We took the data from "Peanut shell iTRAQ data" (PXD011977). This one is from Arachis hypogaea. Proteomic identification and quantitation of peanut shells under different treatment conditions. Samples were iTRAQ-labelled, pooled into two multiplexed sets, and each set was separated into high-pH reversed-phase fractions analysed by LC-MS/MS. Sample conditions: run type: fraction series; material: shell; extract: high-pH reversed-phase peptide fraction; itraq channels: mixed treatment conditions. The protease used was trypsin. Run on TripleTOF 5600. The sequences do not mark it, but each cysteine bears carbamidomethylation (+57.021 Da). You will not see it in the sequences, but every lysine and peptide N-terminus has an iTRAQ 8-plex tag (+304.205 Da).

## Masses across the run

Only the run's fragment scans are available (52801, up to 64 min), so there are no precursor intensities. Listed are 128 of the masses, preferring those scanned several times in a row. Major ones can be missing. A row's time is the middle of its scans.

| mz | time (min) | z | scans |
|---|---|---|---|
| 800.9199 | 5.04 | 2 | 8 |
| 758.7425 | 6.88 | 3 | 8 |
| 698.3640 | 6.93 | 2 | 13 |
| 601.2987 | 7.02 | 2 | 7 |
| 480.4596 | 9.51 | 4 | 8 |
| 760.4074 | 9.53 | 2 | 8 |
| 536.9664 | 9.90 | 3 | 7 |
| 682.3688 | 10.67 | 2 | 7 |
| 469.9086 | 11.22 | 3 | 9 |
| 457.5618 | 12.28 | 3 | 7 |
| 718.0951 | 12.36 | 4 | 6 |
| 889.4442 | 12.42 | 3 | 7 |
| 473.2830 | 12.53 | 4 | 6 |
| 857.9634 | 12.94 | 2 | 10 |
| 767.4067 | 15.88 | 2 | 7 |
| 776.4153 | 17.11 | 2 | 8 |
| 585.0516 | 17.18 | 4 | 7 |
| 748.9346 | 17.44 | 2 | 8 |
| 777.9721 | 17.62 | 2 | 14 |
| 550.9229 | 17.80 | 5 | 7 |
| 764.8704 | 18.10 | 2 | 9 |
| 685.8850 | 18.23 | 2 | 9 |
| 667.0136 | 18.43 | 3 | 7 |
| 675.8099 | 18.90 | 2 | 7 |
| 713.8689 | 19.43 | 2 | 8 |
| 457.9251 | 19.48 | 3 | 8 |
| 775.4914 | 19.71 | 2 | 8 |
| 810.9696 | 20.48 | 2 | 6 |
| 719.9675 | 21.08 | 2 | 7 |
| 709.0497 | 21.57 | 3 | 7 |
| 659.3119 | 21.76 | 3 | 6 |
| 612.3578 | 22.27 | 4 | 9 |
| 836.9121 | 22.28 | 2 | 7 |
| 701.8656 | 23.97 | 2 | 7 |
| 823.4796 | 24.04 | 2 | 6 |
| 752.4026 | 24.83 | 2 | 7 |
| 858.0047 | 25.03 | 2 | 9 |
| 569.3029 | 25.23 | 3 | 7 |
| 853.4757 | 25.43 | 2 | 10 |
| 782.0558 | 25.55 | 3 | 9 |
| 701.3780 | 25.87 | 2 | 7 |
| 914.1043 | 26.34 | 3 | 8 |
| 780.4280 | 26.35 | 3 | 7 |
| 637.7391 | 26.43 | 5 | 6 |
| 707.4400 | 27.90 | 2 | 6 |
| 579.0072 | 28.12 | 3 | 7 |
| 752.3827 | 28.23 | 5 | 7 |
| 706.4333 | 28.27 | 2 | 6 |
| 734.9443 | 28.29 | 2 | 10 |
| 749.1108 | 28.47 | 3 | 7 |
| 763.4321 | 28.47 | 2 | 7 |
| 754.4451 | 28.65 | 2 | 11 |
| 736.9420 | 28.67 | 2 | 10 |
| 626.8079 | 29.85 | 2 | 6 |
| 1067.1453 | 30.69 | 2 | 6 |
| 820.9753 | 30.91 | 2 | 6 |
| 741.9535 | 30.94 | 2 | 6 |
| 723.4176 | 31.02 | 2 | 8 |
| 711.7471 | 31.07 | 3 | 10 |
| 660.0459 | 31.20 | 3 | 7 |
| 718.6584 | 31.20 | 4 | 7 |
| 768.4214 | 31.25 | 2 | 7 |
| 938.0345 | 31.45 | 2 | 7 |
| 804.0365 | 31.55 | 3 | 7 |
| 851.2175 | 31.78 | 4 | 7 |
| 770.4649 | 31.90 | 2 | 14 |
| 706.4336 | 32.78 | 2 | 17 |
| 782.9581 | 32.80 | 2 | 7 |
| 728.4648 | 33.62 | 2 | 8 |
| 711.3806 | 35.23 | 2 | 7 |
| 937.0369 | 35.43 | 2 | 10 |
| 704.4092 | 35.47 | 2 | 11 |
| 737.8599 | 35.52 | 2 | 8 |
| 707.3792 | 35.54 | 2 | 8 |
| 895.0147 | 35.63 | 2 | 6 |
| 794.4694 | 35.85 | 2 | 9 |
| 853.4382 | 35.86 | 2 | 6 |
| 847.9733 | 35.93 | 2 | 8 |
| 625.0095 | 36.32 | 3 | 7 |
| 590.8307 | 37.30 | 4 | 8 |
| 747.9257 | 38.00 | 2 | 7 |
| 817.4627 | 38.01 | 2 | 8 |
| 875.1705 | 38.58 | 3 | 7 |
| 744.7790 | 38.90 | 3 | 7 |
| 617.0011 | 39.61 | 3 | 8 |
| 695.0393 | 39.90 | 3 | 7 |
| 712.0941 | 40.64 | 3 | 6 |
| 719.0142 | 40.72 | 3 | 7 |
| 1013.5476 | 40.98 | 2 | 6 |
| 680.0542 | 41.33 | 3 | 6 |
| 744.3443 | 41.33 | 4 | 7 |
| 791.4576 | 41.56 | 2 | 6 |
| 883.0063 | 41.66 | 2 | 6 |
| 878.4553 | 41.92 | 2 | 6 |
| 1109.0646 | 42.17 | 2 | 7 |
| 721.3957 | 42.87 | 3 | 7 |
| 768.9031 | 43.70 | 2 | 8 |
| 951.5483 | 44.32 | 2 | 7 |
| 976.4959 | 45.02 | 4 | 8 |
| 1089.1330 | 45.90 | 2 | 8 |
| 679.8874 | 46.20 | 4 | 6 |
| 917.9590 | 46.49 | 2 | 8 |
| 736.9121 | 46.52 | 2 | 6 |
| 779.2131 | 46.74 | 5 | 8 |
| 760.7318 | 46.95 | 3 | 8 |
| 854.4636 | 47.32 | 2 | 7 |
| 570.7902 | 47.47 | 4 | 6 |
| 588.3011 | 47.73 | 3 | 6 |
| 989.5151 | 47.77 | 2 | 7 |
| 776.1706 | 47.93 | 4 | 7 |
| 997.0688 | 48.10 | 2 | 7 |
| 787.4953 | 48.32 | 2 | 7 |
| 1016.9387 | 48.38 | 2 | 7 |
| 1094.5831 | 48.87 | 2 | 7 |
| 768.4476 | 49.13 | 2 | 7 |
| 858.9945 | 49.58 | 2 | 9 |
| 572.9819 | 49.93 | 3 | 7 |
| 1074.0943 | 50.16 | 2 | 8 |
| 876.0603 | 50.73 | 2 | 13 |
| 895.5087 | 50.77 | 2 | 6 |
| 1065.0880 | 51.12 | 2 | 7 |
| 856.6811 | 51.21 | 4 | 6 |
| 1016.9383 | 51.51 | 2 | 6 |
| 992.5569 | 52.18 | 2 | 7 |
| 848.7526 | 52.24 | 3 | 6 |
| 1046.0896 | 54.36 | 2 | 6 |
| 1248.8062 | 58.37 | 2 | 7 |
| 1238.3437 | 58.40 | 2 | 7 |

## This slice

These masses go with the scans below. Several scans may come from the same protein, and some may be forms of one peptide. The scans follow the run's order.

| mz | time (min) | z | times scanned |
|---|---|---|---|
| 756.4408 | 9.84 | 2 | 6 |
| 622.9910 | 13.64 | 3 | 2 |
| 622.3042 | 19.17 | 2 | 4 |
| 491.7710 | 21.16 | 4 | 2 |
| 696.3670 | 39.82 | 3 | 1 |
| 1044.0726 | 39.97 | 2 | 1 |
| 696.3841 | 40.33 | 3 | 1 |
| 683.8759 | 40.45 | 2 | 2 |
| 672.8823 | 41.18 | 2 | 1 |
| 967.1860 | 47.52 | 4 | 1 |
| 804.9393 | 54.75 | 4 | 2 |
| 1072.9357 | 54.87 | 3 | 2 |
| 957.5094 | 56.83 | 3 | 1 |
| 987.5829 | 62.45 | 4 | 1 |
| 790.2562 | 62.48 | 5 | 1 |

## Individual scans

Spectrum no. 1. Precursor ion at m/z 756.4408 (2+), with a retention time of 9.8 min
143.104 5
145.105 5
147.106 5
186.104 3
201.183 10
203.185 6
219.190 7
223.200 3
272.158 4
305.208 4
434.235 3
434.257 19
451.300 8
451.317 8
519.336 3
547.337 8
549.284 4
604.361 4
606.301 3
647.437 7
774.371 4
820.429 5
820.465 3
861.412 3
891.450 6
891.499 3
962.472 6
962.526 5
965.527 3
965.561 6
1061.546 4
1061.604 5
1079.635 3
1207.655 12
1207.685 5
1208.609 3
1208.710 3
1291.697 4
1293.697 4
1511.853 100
Candidate: ELGSEAAVK
Match confidence: 99%
Protein: Obg-like ATPase 1 (Ahy_B04g069871, A0A444ZDX5)
Fragment matches: 434.257 is b1 | 451.317 is y1 | 519.336 is a2 | 547.337 is b2 | 604.361 is b3 | 820.429 is b5 | 891.499 is y6-NH3 | 962.526 is b7 | 965.561 is y7 | 1061.604 is y8-NH3

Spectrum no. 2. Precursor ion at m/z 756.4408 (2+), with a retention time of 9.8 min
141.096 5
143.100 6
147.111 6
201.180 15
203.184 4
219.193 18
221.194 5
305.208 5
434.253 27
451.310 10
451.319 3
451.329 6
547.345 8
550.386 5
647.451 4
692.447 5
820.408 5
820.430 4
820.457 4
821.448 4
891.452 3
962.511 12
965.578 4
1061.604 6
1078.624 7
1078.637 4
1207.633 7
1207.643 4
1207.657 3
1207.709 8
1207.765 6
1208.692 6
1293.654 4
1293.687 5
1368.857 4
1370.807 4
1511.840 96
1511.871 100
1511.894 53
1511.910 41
Same precursor as scan 1 and at about the same time. Recurring here: that scan's b1, b2, b5, b7 and y1.
Candidate: ELGSEAAVK
Match confidence: 90%
Protein: Obg-like ATPase 1 (Ahy_B04g069871, A0A444ZDX5)
Fragment matches: 434.253 is b1 | 451.319 is y1 | 547.345 is b2 | 550.386 is y2 | 692.447 is y4 | 820.430 is b5 | 962.511 is b7 | 1061.604 is y8-NH3 | 1078.637 is y8 | 1511.894 is parent

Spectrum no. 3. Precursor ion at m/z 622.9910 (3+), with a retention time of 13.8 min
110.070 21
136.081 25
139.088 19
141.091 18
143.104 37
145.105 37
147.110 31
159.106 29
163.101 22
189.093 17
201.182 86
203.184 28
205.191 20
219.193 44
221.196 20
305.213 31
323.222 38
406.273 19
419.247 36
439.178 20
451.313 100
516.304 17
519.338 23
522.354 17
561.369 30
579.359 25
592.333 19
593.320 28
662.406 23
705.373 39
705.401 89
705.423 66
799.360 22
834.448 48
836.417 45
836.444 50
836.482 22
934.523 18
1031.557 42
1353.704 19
Candidate: TLADMPPDEAAK
Match confidence: 99%
Protein: Obg-like ATPase 1 (Ahy_B04g069871, A0A444ZDX5)
Fragment matches: 439.178 is internal PPDE | 451.313 is y1 | 519.338 is b2 | 522.354 is y2 | 705.401 is b4 | 836.444 is b5 | 934.523 is y6 | 1031.557 is y7

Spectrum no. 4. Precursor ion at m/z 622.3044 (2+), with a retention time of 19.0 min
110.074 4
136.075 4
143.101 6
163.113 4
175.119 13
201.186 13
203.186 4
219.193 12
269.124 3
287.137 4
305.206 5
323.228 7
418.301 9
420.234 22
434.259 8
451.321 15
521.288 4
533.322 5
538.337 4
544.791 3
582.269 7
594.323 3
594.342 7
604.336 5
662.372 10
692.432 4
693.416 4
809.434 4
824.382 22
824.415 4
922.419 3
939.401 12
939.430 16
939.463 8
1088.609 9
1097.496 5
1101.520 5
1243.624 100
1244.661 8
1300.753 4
Candidate: DIEFMER
Match confidence: 98%
Protein: Obg-like ATPase 1 (Ahy_B04g069871, A0A444ZDX5)
Fragment matches: 175.119 is y1 | 287.137 is y2-NH3 | 420.234 is b1 | 533.322 is b2 | 582.269 is y4 | 662.372 is b3 | 809.434 is b4 | 824.382 is y6 | 1243.624 is parent

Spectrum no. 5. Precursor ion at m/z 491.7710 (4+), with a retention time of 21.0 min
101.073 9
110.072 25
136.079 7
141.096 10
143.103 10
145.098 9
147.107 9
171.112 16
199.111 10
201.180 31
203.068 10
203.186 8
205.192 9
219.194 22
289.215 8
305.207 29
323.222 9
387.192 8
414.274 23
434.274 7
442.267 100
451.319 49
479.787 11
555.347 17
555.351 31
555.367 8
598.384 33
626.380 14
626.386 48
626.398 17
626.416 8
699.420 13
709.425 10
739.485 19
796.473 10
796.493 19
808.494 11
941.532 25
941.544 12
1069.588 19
Candidate: no peptide assigned

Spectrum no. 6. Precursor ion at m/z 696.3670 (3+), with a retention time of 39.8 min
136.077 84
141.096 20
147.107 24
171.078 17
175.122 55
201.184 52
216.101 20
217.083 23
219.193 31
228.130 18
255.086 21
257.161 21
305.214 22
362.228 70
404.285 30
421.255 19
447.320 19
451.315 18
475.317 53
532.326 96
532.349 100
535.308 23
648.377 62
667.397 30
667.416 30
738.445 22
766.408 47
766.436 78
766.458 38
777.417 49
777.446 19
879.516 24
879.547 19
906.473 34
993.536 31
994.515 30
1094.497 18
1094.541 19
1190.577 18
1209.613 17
Candidate: GLGYALNTSEELNFVR
Match confidence: 99%
Protein: D-cysteine desulfhydrase (Ahy_B02g059782, A0A445AH65)
Fragment matches: 136.077 is immonium Y | 175.122 is y1 | 217.083 is internal SE | 257.161 is y2-NH3 | 305.214 is cleaved tag | 362.228 is b1 | 421.255 is y3 | 447.320 is a2 | 475.317 is b2 | 532.349 is b3 | 535.308 is y4 | 648.377 is y5 | 738.445 is a5 | 766.436 is b5 | 777.417 is y6 | 879.516 is b6 | 906.473 is y7 | 1094.541 is y9 | 1190.577 is y10-H2O

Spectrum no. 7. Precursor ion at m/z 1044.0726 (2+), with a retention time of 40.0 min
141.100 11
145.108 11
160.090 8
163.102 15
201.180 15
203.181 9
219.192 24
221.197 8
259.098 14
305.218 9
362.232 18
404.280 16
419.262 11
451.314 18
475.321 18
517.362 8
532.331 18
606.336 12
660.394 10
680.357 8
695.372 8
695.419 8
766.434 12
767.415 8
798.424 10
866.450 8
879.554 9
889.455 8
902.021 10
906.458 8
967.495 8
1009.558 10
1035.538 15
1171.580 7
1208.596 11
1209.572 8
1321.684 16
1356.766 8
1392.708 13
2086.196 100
Same neutral mass as scan 6, at another charge and at about the same time. Recurring here: scan 6's b1, b2, b5 and y7.
Candidate: GLGYALNTSEELNFVR
Match confidence: 90%
Protein: D-cysteine desulfhydrase (Ahy_B02g059782, A0A445AH65)
Fragment matches: 362.232 is b1 | 475.321 is b2 | 532.331 is b3 | 766.434 is b5 | 889.455 is y7-NH3 | 906.458 is y7 | 1035.538 is parent-NH3++ | 1208.596 is y10 | 1321.684 is y11 | 1392.708 is y12

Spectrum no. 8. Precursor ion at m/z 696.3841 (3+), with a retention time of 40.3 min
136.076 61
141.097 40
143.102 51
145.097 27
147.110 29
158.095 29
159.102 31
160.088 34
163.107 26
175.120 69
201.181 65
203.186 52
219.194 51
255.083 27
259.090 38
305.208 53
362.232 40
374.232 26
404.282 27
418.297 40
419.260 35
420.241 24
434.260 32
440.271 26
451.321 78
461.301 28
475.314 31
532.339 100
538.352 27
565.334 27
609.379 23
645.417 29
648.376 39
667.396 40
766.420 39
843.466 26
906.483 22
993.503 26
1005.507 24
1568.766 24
The same neutral mass as scan 7, at another charge and at about the same time. Recurring here: scan 7's b1, b2 and b3.
Candidate: GLGYALNTSEELNFVR
Match confidence: 90%
Protein: D-cysteine desulfhydrase (Ahy_B02g059782, A0A445AH65)
Fragment matches: 136.076 is immonium Y | 158.095 is y1-NH3 | 175.120 is y1 | 362.232 is b1 | 475.314 is b2 | 532.339 is b3 | 648.376 is y5 | 906.483 is y7 | 993.503 is y8

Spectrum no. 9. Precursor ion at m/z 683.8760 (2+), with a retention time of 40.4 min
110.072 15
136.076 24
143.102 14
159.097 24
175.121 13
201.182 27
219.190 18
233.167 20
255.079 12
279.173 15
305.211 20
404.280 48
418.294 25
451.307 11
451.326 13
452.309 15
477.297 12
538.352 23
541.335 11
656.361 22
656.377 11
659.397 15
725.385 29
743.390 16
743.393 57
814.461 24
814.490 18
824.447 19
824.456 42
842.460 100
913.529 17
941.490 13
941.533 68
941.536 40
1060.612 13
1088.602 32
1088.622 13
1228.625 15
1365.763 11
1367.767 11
Candidate: VHDSVVFIF
Match confidence: 99%
Protein: V-type proton ATPase subunit (Ahy_A04g017692, A0A444ZQB2)
Fragment matches: 110.072 is immonium H | 279.173 is y2 | 305.211 is cleaved tag | 404.280 is b1 | 541.335 is b2 | 656.361 is b3 | 725.385 is b4-H2O | 743.393 is b4 | 824.456 is b5-H2O | 842.460 is b5 | 941.536 is b6 | 1060.612 is a7 | 1088.602 is b7

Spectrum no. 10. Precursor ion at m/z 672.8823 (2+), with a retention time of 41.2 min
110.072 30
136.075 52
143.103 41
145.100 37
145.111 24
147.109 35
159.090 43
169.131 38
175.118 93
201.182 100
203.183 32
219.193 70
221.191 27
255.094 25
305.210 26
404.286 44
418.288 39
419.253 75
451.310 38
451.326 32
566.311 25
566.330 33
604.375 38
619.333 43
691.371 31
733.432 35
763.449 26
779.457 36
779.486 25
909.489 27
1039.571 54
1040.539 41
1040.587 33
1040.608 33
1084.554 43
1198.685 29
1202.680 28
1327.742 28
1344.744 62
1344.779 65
Candidate: no confident match

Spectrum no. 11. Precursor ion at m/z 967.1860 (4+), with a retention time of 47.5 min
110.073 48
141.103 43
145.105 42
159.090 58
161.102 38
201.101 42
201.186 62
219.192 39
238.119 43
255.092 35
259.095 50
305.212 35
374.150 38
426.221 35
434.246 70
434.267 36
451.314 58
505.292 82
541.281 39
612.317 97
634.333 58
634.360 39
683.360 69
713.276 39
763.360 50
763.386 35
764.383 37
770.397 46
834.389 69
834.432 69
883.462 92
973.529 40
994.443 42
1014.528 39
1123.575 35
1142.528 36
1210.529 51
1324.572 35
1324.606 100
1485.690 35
Candidate: EAEEACTDNPASNECAAAWDEVEELSAAASHAR
Match confidence: 90%
Protein: CP12 domain-containing protein (Ahy_A09g045239, A0A445BLW6)
Fragment matches: 110.073 is immonium H | 159.090 is immonium W | 305.212 is cleaved tag | 374.150 is internal CAAA | 505.292 is b2 | 541.281 is y5 | 612.317 is y6 | 634.333 is b3 | 683.360 is y7 | 763.386 is b4 | 770.397 is y8 | 883.462 is y9 | 994.443 is b6 | 1210.529 is b8 | 1324.572 is b9

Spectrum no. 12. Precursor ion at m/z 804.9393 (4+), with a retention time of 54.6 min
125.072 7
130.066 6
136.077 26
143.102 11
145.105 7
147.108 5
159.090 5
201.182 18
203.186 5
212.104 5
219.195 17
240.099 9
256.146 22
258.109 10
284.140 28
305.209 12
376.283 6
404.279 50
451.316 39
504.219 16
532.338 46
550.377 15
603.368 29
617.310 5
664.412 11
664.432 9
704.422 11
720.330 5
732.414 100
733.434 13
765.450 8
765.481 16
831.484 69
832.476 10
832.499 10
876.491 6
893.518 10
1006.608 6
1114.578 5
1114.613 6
Candidate: VQAEVPWYGIEQEYTLLQTNVK
Match confidence: 99%
Protein: Glutamine synthetase (Ahy_A04g021317, A0A445DJX1)
Fragment matches: 136.077 is immonium Y | 159.090 is immonium W | 258.109 is internal EQ | 305.209 is cleaved tag | 376.283 is a1 | 404.279 is b1 | 451.316 is y1 | 504.219 is internal PWYG | 532.338 is b2 | 550.377 is y2 | 603.368 is b3 | 664.432 is y3 | 704.422 is a4 | 732.414 is b4 | 765.481 is y4 | 831.484 is b5 | 876.491 is y12-H2O++ | 893.518 is y5 | 1006.608 is y6 | 1114.613 is b7

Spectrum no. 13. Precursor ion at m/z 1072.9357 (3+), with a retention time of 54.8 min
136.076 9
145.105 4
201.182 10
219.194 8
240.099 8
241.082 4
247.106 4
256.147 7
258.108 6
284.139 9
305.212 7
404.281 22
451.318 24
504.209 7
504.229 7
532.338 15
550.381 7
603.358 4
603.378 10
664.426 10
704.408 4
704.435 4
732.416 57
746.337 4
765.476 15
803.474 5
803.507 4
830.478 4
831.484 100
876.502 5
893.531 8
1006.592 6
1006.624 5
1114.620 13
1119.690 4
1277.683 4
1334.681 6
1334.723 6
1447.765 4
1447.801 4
Same neutral mass as scan 12, in a different charge state and at about the same time. Recurring here: that scan's b5, b7, y1, y2, y3, y4, y5 and y6.
Candidate: VQAEVPWYGIEQEYTLLQTNVK
Match confidence: 99%
Protein: Glutamine synthetase (Ahy_A04g021317, A0A445DJX1)
Fragment matches: 136.076 is immonium Y | 240.099 is internal EQ-H2O | 258.108 is internal EQ | 284.139 is internal PW | 305.212 is cleaved tag | 404.281 is b1 | 451.318 is y1 | 532.338 is b2 | 550.381 is y2 | 603.378 is b3 | 664.426 is y3 | 732.416 is b4 | 765.476 is y4 | 831.484 is b5 | 876.502 is y5-NH3 | 893.531 is y5 | 1006.624 is y6 | 1114.620 is b7 | 1119.690 is y7 | 1277.683 is b8 | 1334.681 is y20-NH3++ | 1334.723 is b9 | 1447.801 is b10

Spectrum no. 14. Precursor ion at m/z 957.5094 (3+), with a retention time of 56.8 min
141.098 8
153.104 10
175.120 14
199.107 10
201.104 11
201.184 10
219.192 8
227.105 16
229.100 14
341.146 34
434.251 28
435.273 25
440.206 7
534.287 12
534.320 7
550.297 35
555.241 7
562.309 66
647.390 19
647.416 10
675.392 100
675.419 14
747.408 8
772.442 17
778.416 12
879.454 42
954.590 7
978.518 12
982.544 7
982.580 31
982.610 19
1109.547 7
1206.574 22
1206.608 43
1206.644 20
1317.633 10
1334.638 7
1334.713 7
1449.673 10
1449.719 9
Candidate: EQLPPLPENVDQPMVTLDDLFR
Match confidence: 99%
Protein: SAP domain-containing protein (Ahy_A03g011919, A0A445DS31)
Fragment matches: 175.120 is y1 | 201.104 is internal PM-CO | 229.100 is internal PM | 341.146 is internal PEN | 434.251 is b1 | 435.273 is y3 | 534.287 is internal PPLPE | 534.320 is a2 | 550.297 is y4 | 562.309 is b2 | 647.390 is a3 | 675.392 is b3 | 772.442 is b4 | 778.416 is y6 | 879.454 is y7 | 954.590 is a6 | 978.518 is y8 | 982.580 is b6 | 1109.547 is y9 | 1206.608 is y10 | 1317.633 is y11-NH3 | 1449.719 is y12

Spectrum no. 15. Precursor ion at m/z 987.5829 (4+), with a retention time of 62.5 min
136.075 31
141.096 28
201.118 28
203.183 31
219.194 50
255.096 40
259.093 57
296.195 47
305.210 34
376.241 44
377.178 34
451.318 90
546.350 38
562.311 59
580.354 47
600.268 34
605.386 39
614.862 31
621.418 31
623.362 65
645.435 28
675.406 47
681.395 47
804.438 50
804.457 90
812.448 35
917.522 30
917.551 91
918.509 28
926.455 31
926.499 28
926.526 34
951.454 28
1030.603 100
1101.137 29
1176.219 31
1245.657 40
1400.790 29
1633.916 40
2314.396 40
Candidate: AADIEIINTFQLLTAKPVVYLVNMTEK
Match confidence: 99%
Protein: Obg-like ATPase 1 (Ahy_B04g069871, A0A444ZDX5)
Fragment matches: 136.075 is immonium Y | 296.195 is internal PVV | 305.210 is cleaved tag | 451.318 is y1 | 562.311 is b3 | 580.354 is y2 | 675.406 is b4 | 681.395 is y3 | 804.438 is b5 | 812.448 is y4 | 917.522 is b6 | 926.499 is y5 | 1030.603 is b7 | 1101.137 is y14++ | 1400.790 is y9 | 1633.916 is b12 | 2314.396 is y15

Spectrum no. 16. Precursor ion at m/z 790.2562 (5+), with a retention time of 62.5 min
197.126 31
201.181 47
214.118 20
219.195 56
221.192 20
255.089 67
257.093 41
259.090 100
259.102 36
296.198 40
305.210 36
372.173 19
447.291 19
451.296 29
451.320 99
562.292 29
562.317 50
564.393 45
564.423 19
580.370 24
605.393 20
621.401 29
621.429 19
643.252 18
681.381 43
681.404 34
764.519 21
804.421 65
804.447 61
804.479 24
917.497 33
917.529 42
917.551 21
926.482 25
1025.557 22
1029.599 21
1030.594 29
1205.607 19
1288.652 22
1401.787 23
The same neutral mass as scan 15, at another charge and at about the same time. Shared peaks include scan 15's b3, b5, b6, b7, y1, y3 and y5.
Candidate: AADIEIINTFQLLTAKPVVYLVNMTEK
Match confidence: 90%
Protein: Obg-like ATPase 1 (Ahy_B04g069871, A0A444ZDX5)
Fragment matches: 296.198 is internal PVV | 447.291 is b2 | 451.320 is y1 | 562.317 is b3 | 580.370 is y2 | 605.393 is internal TAK | 681.404 is y3 | 804.447 is b5 | 917.529 is b6 | 926.482 is y5 | 1025.557 is y6 | 1030.594 is b7

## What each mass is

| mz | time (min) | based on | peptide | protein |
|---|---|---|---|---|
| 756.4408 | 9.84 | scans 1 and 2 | ELGSEAAVK | Obg-like ATPase 1 (A0A444ZDX5) |
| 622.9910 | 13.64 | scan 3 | TLADMPPDEAAK | Obg-like ATPase 1 (A0A444ZDX5) |
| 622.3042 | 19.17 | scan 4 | DIEFMER | Obg-like ATPase 1 (A0A444ZDX5) |
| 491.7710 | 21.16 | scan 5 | unknown | - |
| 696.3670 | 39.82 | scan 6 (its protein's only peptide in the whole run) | GLGYALNTSEELNFVR | D-cysteine desulfhydrase (A0A445AH65) (rests on one peptide) |
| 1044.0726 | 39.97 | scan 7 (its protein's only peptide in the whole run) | GLGYALNTSEELNFVR | D-cysteine desulfhydrase (A0A445AH65) (rests on one peptide) |
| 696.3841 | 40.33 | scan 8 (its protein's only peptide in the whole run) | GLGYALNTSEELNFVR | D-cysteine desulfhydrase (A0A445AH65) (rests on one peptide) |
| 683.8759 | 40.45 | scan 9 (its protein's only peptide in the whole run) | VHDSVVFIF | V-type proton ATPase subunit (A0A444ZQB2) (rests on one peptide) |
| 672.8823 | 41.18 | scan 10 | unknown | - |
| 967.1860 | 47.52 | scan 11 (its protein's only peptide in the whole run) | EAEEACTDNPASNECAAAWDEVEELSAAASHAR | CP12 domain-containing protein (A0A445BLW6) (rests on one peptide) |
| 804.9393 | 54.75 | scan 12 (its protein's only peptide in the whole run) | VQAEVPWYGIEQEYTLLQTNVK | Glutamine synthetase (A0A445DJX1) (rests on one peptide) |
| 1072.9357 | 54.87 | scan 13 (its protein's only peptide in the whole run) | VQAEVPWYGIEQEYTLLQTNVK | Glutamine synthetase (A0A445DJX1) (rests on one peptide) |
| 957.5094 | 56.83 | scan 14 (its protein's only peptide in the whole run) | EQLPPLPENVDQPMVTLDDLFR | SAP domain-containing protein (A0A445DS31) (rests on one peptide) |
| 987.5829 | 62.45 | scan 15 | AADIEIINTFQLLTAKPVVYLVNMTEK | Obg-like ATPase 1 (A0A444ZDX5) |
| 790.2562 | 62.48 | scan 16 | AADIEIINTFQLLTAKPVVYLVNMTEK | Obg-like ATPase 1 (A0A444ZDX5) |

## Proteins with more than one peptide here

- Scans 1, 2, 3, 4, 15 and 16: 4 peptides of Obg-like ATPase 1 (Ahy_B04g069871, A0A444ZDX5). These scans cover residues 158-164, 208-234, 269-280 and 354-362 of its 394 residues.